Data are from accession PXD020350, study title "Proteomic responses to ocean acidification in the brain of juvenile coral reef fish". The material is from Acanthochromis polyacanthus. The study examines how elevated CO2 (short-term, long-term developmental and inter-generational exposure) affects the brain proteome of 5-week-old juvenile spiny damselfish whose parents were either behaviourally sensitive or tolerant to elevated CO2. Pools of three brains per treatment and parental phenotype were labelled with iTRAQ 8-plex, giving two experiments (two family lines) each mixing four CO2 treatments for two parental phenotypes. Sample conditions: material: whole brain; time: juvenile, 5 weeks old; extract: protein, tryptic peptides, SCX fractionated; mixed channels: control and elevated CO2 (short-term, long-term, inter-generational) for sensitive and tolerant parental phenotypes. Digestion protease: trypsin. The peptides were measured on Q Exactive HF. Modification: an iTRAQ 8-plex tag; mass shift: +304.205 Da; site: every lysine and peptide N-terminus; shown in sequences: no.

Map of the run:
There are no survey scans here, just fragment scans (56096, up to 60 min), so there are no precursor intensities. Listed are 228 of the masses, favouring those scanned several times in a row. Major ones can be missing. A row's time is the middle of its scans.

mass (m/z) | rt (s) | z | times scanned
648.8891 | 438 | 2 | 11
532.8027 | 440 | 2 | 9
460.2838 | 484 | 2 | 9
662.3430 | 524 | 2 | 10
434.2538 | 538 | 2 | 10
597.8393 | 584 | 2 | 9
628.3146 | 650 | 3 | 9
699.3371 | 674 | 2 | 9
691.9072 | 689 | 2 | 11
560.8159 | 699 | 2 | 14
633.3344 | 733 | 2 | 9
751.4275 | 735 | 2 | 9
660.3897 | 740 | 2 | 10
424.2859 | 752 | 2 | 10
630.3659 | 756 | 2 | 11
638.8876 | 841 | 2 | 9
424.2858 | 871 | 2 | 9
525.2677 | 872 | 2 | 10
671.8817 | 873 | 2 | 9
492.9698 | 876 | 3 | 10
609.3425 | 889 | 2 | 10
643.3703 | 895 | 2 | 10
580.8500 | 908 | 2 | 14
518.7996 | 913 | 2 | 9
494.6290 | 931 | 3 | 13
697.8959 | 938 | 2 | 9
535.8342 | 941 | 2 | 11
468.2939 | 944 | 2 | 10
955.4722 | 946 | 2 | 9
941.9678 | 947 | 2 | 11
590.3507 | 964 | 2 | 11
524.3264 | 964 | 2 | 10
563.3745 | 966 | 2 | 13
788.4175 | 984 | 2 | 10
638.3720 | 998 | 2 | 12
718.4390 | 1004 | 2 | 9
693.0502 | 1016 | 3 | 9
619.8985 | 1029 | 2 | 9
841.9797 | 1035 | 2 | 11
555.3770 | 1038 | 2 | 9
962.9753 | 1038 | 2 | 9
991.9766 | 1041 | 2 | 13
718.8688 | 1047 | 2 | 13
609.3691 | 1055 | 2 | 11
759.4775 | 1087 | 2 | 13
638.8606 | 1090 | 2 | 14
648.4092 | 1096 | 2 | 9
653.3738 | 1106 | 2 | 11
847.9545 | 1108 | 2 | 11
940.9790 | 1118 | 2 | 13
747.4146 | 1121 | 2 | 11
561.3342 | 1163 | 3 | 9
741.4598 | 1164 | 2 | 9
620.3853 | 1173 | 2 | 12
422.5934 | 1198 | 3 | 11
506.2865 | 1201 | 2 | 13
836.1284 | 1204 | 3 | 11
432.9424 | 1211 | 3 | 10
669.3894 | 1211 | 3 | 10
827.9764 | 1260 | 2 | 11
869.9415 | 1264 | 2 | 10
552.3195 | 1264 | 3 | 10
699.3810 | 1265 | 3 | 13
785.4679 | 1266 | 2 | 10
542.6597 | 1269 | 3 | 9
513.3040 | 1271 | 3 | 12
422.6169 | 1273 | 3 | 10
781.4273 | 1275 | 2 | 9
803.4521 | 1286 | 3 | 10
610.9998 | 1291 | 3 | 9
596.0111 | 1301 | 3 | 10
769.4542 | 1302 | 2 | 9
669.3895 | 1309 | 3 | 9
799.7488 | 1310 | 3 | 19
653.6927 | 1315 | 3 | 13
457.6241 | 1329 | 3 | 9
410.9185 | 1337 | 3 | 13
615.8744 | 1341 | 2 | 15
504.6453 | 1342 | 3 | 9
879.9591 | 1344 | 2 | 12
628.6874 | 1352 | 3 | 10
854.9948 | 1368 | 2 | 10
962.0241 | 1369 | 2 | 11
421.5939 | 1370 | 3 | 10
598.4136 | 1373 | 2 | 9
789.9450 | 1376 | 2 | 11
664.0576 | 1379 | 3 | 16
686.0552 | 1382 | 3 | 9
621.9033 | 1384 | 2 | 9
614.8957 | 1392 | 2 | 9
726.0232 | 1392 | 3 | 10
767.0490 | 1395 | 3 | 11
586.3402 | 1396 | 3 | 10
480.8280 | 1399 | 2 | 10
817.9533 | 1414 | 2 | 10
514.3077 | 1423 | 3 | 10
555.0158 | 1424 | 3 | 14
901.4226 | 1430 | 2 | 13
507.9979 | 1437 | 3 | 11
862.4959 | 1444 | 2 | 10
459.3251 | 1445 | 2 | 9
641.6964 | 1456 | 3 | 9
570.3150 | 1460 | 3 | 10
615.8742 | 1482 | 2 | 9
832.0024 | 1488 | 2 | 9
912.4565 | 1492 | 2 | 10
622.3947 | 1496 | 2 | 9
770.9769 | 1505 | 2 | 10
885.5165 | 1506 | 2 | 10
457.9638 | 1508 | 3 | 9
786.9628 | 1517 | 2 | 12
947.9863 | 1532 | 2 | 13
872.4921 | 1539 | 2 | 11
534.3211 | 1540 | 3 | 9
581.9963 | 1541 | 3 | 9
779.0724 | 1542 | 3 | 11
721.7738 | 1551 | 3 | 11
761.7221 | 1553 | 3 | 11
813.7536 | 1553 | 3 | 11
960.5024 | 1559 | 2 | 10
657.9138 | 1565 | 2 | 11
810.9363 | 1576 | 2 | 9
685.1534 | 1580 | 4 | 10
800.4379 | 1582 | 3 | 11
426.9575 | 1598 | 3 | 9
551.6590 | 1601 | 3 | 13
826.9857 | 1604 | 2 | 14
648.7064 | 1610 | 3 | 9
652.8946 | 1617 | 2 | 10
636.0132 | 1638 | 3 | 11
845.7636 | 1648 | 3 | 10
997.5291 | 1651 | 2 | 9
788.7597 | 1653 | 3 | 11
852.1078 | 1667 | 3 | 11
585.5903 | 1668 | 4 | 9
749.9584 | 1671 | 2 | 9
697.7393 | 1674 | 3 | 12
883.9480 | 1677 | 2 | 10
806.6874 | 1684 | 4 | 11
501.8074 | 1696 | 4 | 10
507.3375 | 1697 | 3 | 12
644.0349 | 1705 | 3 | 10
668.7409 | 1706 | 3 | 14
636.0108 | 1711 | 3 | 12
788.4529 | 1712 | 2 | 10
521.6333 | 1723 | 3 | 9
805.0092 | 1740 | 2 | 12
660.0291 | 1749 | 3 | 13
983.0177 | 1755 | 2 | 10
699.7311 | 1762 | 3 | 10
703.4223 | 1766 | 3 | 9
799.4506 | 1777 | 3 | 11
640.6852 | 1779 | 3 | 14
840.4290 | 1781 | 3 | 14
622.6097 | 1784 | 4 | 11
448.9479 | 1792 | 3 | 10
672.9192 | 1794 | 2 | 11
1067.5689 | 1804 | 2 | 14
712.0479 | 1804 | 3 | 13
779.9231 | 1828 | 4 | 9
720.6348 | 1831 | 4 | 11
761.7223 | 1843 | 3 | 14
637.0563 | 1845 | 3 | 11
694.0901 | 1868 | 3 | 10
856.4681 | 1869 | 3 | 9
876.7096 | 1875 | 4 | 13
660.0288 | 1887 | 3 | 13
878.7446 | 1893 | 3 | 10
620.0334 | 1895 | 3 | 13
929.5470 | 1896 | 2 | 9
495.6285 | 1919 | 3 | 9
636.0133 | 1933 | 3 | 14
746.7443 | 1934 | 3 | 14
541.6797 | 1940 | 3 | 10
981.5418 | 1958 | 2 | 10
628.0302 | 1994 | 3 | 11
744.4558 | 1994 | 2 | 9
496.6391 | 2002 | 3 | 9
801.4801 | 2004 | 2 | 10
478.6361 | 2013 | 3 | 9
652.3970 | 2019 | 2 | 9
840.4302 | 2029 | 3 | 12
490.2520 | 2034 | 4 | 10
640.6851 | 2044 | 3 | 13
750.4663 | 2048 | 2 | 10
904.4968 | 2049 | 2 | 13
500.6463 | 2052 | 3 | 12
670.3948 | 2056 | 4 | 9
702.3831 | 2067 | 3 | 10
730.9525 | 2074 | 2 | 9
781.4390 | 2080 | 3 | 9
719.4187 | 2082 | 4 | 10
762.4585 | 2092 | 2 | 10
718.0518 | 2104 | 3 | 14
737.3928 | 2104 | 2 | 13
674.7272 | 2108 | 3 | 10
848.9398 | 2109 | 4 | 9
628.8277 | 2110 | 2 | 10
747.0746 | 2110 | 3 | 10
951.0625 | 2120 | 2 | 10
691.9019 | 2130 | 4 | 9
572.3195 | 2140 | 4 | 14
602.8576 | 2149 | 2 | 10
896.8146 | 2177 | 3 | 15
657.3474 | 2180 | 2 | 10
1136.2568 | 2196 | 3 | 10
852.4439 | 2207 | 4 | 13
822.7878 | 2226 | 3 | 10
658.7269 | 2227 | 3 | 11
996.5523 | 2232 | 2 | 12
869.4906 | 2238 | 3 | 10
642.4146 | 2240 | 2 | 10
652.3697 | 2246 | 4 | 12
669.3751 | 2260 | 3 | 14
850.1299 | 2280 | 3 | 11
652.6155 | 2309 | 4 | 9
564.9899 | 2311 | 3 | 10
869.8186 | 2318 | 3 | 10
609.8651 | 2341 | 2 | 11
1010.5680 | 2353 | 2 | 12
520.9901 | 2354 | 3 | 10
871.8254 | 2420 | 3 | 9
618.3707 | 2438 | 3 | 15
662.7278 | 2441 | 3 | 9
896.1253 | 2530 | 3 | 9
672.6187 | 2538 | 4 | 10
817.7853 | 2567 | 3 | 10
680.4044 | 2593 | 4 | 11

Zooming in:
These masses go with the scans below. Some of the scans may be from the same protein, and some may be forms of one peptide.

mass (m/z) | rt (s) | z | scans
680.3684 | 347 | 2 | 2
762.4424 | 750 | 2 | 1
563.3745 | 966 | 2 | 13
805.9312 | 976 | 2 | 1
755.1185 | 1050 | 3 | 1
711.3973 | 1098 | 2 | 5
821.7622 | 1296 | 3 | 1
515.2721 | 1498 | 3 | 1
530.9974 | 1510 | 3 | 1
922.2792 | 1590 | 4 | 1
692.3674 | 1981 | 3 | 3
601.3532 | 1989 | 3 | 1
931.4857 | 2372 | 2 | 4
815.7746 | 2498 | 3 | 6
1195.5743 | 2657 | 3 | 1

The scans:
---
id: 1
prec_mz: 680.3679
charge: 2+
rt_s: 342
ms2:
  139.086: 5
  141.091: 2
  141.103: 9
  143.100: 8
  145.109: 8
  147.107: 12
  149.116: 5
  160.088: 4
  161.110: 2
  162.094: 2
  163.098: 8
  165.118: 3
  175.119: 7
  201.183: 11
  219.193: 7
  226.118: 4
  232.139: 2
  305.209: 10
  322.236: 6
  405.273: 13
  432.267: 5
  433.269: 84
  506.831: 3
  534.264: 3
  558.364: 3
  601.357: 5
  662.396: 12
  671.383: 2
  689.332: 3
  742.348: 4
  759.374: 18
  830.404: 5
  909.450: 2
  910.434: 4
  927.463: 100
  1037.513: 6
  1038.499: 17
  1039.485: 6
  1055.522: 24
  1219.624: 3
Matched peaks:
* 175.12 = y1 +R
* 232.14 = y2 +G
* 534.26 = y5 +SSQ
* 759.37 = y7 +PQ
* 830.40 = y8 +A
* 927.46 = y9 +P
* 433.27 = b1 +Q
* 601.36 = b3 +PA
* 742.35 = y7-NH3
* 909.45 = y9-H2O
* 910.43 = y9-NH3
* 405.27 = a1
* 226.12 = PQ internal
* 305.21 = intact tag
Peptide: QPAPQSSQGR (prob. 0.99)
Protein: Methionine--tRNA ligase, cytoplasmic (A0A3Q1FMW9)

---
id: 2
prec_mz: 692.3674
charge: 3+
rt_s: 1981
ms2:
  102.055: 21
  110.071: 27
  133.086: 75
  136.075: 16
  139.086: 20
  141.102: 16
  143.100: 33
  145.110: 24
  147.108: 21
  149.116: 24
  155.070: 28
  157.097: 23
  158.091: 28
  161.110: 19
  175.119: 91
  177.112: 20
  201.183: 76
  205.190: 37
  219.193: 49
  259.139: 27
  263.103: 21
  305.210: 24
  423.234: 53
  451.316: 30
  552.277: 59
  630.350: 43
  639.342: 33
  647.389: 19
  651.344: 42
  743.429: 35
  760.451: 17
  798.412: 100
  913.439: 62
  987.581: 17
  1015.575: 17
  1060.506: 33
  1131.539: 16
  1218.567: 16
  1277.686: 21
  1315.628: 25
Matched peaks:
* 175.12 = y1 +R
* 423.23 = y3 +FT
* 552.28 = y4 +E
* 651.34 = y5 +V
* 798.41 = y6 +F
* 913.44 = y7 +D
* 1060.51 = y8 +F
* 1131.54 = y9 +A
* 1218.57 = y10 +S
* 1315.63 = y11 +P
* 760.45 = b4
* 1015.58 = b7 +PSA
* 1277.69 = b9 +FD
* 639.34 = b9 2+
* 158.09 = y1-NH3
* 259.14 = y2-NH3
* 630.35 = b3-NH3
* 743.43 = b4-NH3
* 987.58 = a7
* 263.10 = FD internal
* 102.06 = imm(E)
* 305.21 = intact tag
Peptide: GRELPSAFDFVEFTR (prob. 0.99)
Protein: Spectrin alpha chain, non-erythrocytic 1 (A0A3Q1EVZ1)

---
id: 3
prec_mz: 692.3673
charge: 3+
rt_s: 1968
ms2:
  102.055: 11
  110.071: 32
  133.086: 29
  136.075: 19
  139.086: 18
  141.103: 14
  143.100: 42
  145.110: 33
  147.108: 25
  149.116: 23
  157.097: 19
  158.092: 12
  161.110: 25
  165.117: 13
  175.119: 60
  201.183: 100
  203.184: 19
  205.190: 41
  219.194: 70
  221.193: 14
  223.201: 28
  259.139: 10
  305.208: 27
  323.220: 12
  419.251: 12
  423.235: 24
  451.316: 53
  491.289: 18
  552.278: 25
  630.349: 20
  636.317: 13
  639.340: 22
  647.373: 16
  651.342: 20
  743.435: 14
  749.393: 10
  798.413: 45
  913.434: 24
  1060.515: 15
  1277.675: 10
Same precursor as scan 2 and at about the same time. Shared peaks include scan 2's b9 2+, y1, y3, y4, y5, y6, y7 and y8.
Matched peaks:
* 175.12 = y1 +R
* 423.24 = y3 +FT
* 552.28 = y4 +E
* 651.34 = y5 +V
* 798.41 = y6 +F
* 913.43 = y7 +D
* 1060.52 = y8 +F
* 647.37 = b3 +GRE
* 1277.68 = b9
* 639.34 = b9 2+
* 158.09 = y1-NH3
* 259.14 = y2-NH3
* 630.35 = b3-NH3
* 743.44 = b4-NH3
* 102.06 = imm(E)
Peptide: GRELPSAFDFVEFTR (prob. 0.99)
Protein: Spectrin alpha chain, non-erythrocytic 1 (A0A3Q1EVZ1)

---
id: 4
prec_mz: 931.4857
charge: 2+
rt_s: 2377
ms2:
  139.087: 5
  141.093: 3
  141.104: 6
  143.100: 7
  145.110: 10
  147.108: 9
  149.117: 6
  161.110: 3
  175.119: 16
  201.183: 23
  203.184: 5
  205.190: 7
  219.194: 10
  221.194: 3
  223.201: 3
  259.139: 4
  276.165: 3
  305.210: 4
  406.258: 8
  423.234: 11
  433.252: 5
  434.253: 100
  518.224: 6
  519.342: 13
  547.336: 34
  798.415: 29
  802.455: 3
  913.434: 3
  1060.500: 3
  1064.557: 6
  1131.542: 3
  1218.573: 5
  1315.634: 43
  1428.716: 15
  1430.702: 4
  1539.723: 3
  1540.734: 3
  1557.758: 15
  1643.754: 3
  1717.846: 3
Compared with scan 3, the neutral mass is about 213.12 Da lighter. The peaks in common include that scan's y1, y3, y6, y7 and y8. Shifted by that mass: that scan's b3 to 434.25 (b1 here), b9 to 1064.56 (b7 here).
Matched peaks:
* 175.12 = y1 +R
* 276.17 = y2 +T
* 423.23 = y3 +F
* 798.42 = y6 +FVE
* 913.43 = y7 +D
* 1060.50 = y8 +F
* 1131.54 = y9 +A
* 1218.57 = y10 +S
* 1315.63 = y11 +P
* 1428.72 = y12 +L
* 434.25 = b1 +E
* 547.34 = b2 +L
* 802.46 = b5 +PSA
* 1064.56 = b7 +FD
* 259.14 = y2-NH3
* 406.26 = a1
* 519.34 = a2
* 518.22 = PSAFD internal
* 305.21 = intact tag
Peptide: ELPSAFDFVEFTR (prob. 0.99)
Protein: Spectrin alpha chain, non-erythrocytic 1 (A0A3Q1EVZ1)

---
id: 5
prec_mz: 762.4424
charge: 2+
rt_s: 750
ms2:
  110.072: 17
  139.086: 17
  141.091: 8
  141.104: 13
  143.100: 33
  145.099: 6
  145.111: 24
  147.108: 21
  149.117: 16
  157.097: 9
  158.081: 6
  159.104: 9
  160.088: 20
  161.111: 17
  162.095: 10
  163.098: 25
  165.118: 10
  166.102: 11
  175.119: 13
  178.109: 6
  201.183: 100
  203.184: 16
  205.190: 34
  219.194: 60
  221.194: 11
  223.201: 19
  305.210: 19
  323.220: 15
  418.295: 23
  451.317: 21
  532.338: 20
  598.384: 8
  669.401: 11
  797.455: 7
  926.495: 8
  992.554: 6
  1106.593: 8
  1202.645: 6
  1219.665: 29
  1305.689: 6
Matched peaks:
* 451.32 = y1 +K
* 598.38 = y2 +F
* 1106.59 = y6
* 418.30 = b1 +L
* 532.34 = b2 +N
* 669.40 = b3 +H
* 797.46 = b4 +Q
* 926.50 = b5 +E
* 110.07 = imm(H)
* 305.21 = intact tag
Peptide: LNHQEFK (prob. 0.99)
Protein: Spectrin alpha chain, non-erythrocytic 1 (A0A3Q1EVZ1)

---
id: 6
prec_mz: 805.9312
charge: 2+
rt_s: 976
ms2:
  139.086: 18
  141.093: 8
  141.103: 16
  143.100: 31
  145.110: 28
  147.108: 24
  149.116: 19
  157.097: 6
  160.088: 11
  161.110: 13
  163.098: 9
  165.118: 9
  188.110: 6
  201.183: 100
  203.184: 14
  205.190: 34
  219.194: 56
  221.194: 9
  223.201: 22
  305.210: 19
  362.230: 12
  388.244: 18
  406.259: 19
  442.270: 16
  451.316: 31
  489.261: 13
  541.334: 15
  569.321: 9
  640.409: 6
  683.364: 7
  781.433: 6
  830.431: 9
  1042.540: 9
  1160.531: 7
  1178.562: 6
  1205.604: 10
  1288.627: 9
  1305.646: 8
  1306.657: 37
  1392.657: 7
Matched peaks:
* 451.32 = y1 +K
* 781.43 = y4 +SNE
* 1042.54 = y7 +GGF
* 1205.60 = y8 +Y
* 406.26 = b1 +T
* 569.32 = b2 +Y
* 683.36 = b4 +GG
* 830.43 = b5 +F
* 305.21 = intact tag
Peptide: TYGGFSNEK (prob. 0.99)
Protein: Heme binding protein 2 (A0A3Q1EL58)

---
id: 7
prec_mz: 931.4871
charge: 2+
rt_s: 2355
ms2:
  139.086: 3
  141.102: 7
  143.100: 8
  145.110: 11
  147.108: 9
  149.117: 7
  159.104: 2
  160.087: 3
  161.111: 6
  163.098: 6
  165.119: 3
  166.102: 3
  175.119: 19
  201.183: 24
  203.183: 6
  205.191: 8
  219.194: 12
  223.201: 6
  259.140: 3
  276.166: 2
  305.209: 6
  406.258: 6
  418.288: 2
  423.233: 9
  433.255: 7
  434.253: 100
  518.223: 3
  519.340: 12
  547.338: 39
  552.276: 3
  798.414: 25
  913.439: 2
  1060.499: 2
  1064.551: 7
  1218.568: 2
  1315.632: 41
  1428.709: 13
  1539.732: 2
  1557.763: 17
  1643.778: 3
Same precursor as scan 4 and at about the same time. Shared peaks include that scan's y2, y3, y6, y7, y8, y10, y11 and y12.
Matched peaks:
* 175.12 = y1 +R
* 276.17 = y2 +T
* 423.23 = y3 +F
* 552.28 = y4 +E
* 798.41 = y6 +FV
* 913.44 = y7 +D
* 1060.50 = y8 +F
* 1218.57 = y10 +SA
* 1315.63 = y11 +P
* 1428.71 = y12 +L
* 434.25 = b1 +E
* 547.34 = b2 +L
* 1064.55 = b7
* 259.14 = y2-NH3
* 406.26 = a1
* 519.34 = a2
* 518.22 = PSAFD internal
* 305.21 = intact tag
Peptide: ELPSAFDFVEFTR (prob. 0.99)
Protein: Spectrin alpha chain, non-erythrocytic 1 (A0A3Q1EVZ1)

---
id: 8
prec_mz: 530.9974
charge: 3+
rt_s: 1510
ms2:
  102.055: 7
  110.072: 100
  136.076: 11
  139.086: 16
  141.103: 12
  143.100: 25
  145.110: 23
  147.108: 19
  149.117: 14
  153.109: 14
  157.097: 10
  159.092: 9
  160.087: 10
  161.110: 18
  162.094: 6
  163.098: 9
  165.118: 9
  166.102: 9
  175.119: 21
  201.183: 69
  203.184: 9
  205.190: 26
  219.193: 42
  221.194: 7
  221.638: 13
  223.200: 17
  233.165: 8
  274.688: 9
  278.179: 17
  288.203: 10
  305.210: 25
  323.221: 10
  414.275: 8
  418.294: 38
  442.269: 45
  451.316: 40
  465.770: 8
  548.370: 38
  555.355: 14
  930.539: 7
Matched peaks:
* 451.32 = y1 +K
* 548.37 = y2 +P
* 274.69 = y2 2+
* 442.27 = b1 +H
* 221.64 = b1 2+
* 555.36 = b2 +L
* 278.18 = b2 2+
* 930.54 = b5 +FLD
* 465.77 = b5 2+
* 414.28 = a1
* 110.07 = imm(H)
* 305.21 = intact tag
Peptide: HLFLDLPK (prob. 0.99)
Protein: Methionine--tRNA ligase, cytoplasmic (A0A3Q1FMW9)

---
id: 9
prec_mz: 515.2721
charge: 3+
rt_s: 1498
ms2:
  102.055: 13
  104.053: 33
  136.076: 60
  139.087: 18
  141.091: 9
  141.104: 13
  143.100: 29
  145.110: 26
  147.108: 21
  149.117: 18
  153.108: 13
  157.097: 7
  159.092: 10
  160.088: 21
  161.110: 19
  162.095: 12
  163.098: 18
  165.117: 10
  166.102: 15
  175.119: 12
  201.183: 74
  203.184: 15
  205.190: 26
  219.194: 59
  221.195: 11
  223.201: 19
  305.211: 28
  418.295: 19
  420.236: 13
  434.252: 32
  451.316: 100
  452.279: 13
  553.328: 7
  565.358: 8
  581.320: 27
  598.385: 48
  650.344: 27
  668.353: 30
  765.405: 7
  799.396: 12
Matched peaks:
* 451.32 = y1 +K
* 598.39 = y2 +F
* 434.25 = b1 +E
* 581.32 = b2 +F
* 668.35 = b3 +S
* 799.40 = b4 +M
* 650.34 = b3-H2O
* 553.33 = a2
* 102.06 = imm(E)
* 104.05 = imm(M)
* 305.21 = intact tag
Peptide: EFSMM[+15.9949]FK (prob. 0.95)
Protein: Spectrin alpha chain, non-erythrocytic 1 (A0A3Q1EVZ1)

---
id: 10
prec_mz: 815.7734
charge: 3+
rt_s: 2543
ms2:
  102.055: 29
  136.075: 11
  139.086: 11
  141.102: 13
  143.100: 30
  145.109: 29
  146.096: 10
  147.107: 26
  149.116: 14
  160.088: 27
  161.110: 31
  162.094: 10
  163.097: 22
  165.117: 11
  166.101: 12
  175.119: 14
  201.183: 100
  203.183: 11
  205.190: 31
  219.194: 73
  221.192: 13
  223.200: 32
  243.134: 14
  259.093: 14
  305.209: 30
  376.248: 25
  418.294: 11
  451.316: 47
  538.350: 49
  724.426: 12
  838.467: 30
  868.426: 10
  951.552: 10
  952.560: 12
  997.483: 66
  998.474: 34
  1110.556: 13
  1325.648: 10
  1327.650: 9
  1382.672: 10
Matched peaks:
* 451.32 = y1 +K
* 538.35 = y2 +S
* 724.43 = y3 +W
* 838.47 = y4 +N
* 951.55 = y5 +L
* 376.25 = b1 +A
* 868.43 = b5
* 1110.56 = b7 +EL
* 102.06 = imm(E)
* 305.21 = intact tag
Peptide: AFSEEELEAAILNWSK (prob. 0.99)
Protein: Methionine--tRNA ligase, cytoplasmic (A0A3Q1FMW9)

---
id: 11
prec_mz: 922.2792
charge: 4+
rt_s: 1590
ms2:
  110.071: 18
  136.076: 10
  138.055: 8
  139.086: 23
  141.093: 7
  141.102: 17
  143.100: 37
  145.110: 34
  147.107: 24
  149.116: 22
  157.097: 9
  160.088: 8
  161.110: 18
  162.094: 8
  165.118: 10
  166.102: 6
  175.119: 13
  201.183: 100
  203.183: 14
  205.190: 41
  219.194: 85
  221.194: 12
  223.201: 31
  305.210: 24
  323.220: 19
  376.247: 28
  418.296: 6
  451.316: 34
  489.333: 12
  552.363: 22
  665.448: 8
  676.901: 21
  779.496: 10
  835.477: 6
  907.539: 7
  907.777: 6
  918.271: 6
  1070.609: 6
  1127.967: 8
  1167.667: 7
Matched peaks:
* 451.32 = y1 +K
* 552.36 = y2 +T
* 665.45 = y3 +L
* 779.50 = y4 +N
* 907.54 = y5 +Q
* 1070.61 = y6 +Y
* 1167.67 = y14 2+
* 376.25 = b1 +A
* 489.33 = b2 +L
* 676.90 = b7 2+
* 136.08 = imm(Y)
* 305.21 = intact tag
Peptide: ALSTENKPYVTKEELYQNLTK (prob. 0.90)
Protein: Spectrin alpha chain, non-erythrocytic 1 (A0A3Q1EVZ1)

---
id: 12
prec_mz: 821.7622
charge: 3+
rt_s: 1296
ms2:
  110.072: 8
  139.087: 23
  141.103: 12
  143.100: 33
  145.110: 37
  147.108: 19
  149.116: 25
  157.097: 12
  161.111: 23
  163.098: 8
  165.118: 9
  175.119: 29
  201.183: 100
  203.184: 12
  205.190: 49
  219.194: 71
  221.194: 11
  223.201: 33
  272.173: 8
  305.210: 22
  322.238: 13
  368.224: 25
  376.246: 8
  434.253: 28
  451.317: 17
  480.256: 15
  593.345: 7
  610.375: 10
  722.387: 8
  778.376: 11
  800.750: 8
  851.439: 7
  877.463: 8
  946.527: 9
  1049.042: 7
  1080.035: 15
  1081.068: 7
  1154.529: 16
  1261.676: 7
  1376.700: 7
Matched peaks:
* 175.12 = y1 +R
* 480.26 = y4 +SAF
* 722.39 = y6 +IE
* 851.44 = y7 +E
* 1154.53 = y10 +SSE
* 434.25 = b1 +E
* 778.38 = b4 +TEN
* 877.46 = b5 +V
* 305.21 = intact tag
Peptide: ETENVKSSEEIESAFR (prob. 0.99)
Protein: Spectrin alpha chain, non-erythrocytic 1 (A0A3Q1EVZ1)

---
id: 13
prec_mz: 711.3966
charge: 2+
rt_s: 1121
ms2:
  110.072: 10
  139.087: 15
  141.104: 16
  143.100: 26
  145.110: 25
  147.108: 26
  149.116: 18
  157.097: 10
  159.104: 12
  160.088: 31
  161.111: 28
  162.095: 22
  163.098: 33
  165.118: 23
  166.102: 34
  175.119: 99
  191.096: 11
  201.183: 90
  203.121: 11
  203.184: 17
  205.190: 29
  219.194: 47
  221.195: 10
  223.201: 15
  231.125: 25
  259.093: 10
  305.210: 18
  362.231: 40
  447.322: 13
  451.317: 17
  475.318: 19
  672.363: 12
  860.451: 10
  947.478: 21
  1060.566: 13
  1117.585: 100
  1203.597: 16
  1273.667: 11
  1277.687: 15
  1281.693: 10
Matched peaks:
* 175.12 = y1 +R
* 672.36 = y6
* 860.45 = y8 +TS
* 947.48 = y9 +S
* 1060.57 = y10 +L
* 362.23 = b1 +G
* 475.32 = b2 +L
* 447.32 = a2
* 305.21 = intact tag
Peptide: GLSTSPLATDR (prob. 0.99)
Protein: Methionine--tRNA ligase, cytoplasmic (A0A3Q1FMW9)

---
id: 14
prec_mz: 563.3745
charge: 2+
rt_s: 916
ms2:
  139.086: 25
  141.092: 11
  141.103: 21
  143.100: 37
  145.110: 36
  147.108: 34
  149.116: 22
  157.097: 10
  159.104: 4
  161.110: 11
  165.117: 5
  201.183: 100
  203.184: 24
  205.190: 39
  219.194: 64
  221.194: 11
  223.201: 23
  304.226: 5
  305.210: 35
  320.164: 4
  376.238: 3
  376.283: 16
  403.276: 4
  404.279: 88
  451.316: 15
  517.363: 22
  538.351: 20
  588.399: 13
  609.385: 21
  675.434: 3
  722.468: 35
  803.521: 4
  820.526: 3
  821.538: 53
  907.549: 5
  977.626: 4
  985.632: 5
Matched peaks: nothing assigned
Peptide: unknown

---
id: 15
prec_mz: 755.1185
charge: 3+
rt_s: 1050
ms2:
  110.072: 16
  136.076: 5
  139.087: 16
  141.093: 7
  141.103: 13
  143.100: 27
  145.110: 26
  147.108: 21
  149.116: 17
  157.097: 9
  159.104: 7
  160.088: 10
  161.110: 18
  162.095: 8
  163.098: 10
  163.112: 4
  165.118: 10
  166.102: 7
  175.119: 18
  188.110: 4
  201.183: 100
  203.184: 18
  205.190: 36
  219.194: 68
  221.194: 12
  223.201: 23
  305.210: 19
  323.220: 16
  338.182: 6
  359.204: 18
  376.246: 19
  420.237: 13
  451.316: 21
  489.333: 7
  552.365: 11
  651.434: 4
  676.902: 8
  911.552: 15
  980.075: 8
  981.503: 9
Against scan 11, the neutral mass is about 1422.75 Da lighter. Recurring here: that scan's b1, b2, b7 2+, y1 and y2.
Matched peaks:
* 451.32 = y1 +K
* 552.37 = y2 +T
* 651.43 = y3 +V
* 911.55 = y5 +PY
* 376.25 = b1 +A
* 489.33 = b2 +L
* 676.90 = b7 2+
* 136.08 = imm(Y)
* 305.21 = intact tag
Peptide: ALSTENKPYVTK (prob. 0.90)
Protein: Spectrin alpha chain, non-erythrocytic 1 (A0A3Q1EVZ1)

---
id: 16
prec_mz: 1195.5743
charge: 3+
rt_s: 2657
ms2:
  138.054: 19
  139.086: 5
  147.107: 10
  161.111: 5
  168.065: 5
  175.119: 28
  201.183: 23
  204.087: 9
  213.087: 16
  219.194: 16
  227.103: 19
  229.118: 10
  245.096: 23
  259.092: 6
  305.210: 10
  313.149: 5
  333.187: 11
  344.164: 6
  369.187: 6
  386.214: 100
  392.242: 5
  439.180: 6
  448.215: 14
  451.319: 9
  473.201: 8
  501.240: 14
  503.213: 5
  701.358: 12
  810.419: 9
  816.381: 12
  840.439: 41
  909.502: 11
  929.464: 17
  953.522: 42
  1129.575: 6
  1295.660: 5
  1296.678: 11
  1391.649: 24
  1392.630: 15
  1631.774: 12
Matched peaks:
* 175.12 = y1 +R
* 386.21 = y3 +PN
* 501.24 = y4 +D
* 701.36 = y6 +TV
* 816.38 = y7 +D
* 929.46 = y8 +L
* 1129.58 = y10 +SI
* 1631.77 = y14
* 392.24 = b1 +S
* 840.44 = b5
* 953.52 = b6 +L
* 1296.68 = b9 +PM[+15.9949]V
* 369.19 = y3-NH3
* 213.09 = PD internal
* 227.10 = EP internal
* 229.12 = DL internal
* 245.10 = PM[+15.9949] internal
* 259.09 = EE internal
* 344.16 = PM[+15.9949]V internal
* 439.18 = EPDP internal
* 473.20 = DLPM[+15.9949] internal
* 503.21 = PEFE internal
* 305.21 = intact tag
Peptide: SLGYDLPM[+15.9949]VEEGEPDPEFESILDTVDPNR with an M+1 precursor (prob. 0.90)
Protein: Spectrin alpha chain, non-erythrocytic 1 (A0A3Q1EVZ1)

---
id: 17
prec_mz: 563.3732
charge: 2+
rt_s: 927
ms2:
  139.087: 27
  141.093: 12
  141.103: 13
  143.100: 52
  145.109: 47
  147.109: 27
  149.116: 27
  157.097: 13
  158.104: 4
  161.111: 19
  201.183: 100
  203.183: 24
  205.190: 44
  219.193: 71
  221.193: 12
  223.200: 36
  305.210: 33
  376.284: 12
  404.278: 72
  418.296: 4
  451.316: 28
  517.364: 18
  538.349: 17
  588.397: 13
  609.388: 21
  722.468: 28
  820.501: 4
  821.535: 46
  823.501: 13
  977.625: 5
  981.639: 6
Matched peaks: nothing assigned
Peptide: not identified

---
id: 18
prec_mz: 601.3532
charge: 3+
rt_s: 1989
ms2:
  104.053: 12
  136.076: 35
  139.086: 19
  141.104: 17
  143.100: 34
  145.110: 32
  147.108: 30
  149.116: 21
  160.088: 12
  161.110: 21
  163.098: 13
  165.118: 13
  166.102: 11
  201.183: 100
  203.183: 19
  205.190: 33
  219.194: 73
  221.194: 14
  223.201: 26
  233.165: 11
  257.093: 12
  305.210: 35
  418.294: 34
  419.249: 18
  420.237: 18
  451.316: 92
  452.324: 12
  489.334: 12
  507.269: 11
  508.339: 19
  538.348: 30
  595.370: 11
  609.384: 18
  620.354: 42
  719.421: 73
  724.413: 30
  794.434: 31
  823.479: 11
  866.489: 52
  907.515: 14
Matched peaks:
* 451.32 = y1 +K
* 538.35 = y2 +S
* 609.38 = y3 +A
* 724.41 = y4 +D
* 823.48 = y5 +V
* 420.24 = b1 +D
* 507.27 = b2 +S
* 620.35 = b3 +L
* 719.42 = b4 +V
* 866.49 = b5 +F
* 305.21 = intact tag
Peptide: DSLVFLVDASK (prob. 0.99)
Protein: DNA helicase (A0A3Q1F2E8)

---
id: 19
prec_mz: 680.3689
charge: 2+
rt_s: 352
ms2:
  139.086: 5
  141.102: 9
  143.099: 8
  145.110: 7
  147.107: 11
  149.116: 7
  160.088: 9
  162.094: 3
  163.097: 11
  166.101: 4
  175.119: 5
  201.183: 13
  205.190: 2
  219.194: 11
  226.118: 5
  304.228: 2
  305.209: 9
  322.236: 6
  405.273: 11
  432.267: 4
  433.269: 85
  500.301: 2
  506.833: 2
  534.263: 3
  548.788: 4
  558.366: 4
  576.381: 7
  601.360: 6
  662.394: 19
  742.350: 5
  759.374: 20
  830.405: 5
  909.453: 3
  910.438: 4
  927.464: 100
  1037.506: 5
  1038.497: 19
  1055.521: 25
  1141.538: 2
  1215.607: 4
The same precursor as scan 1 and at about the same time. The peaks in common include that scan's b1, b3, y1, y5, y7, y8 and y9.
Matched peaks:
* 175.12 = y1 +R
* 534.26 = y5
* 759.37 = y7 +PQ
* 830.41 = y8 +A
* 927.46 = y9 +P
* 433.27 = b1 +Q
* 601.36 = b3 +PA
* 742.35 = y7-NH3
* 909.45 = y9-H2O
* 910.44 = y9-NH3
* 405.27 = a1
* 226.12 = PQ internal
Peptide: QPAPQSSQGR (prob. 0.99)
Protein: Methionine--tRNA ligase, cytoplasmic (A0A3Q1FMW9)

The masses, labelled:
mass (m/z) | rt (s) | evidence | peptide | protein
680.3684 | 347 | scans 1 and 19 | QPAPQSSQGR | Methionine--tRNA ligase, cytoplasmic (A0A3Q1FMW9)
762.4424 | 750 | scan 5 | LNHQEFK | Spectrin alpha chain, non-erythrocytic 1 (A0A3Q1EVZ1)
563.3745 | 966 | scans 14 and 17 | unknown | -
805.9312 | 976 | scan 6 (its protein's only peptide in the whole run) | TYGGFSNEK | Heme binding protein 2 (A0A3Q1EL58) (rests on one peptide)
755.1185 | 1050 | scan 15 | ALSTENKPYVTK | Spectrin alpha chain, non-erythrocytic 1 (A0A3Q1EVZ1)
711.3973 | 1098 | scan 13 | GLSTSPLATDR | Methionine--tRNA ligase, cytoplasmic (A0A3Q1FMW9)
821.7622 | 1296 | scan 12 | ETENVKSSEEIESAFR | Spectrin alpha chain, non-erythrocytic 1 (A0A3Q1EVZ1)
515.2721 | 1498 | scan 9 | EFSMM[+15.9949]FK | Spectrin alpha chain, non-erythrocytic 1 (A0A3Q1EVZ1)
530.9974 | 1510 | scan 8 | HLFLDLPK | Methionine--tRNA ligase, cytoplasmic (A0A3Q1FMW9)
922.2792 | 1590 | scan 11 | ALSTENKPYVTKEELYQNLTK | Spectrin alpha chain, non-erythrocytic 1 (A0A3Q1EVZ1)
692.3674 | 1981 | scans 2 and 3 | GRELPSAFDFVEFTR | Spectrin alpha chain, non-erythrocytic 1 (A0A3Q1EVZ1)
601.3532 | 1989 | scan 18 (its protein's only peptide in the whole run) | DSLVFLVDASK | DNA helicase (A0A3Q1F2E8) (rests on one peptide)
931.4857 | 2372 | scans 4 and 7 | ELPSAFDFVEFTR | Spectrin alpha chain, non-erythrocytic 1 (A0A3Q1EVZ1)
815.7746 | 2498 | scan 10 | AFSEEELEAAILNWSK | Methionine--tRNA ligase, cytoplasmic (A0A3Q1FMW9)
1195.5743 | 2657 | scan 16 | SLGYDLPM[+15.9949]VEEGEPDPEFESILDTVDPNR with an M+1 precursor | Spectrin alpha chain, non-erythrocytic 1 (A0A3Q1EVZ1)

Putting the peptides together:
- Scans 1, 8, 10, 13 and 19: 4 peptides of Methionine--tRNA ligase, cytoplasmic (A0A3Q1FMW9). These scans cover residues 202-211, 229-255 and 451-458 of its 928 residues.
- Scans 2, 3, 4, 5, 7, 9, 11, 12, 15 and 16: 8 peptides of Spectrin alpha chain, non-erythrocytic 1 (A0A3Q1EVZ1). These scans cover residues 2203-2209, 2219-2225, 2230-2258, 2275-2311 and 2329-2343 of its 2348 residues.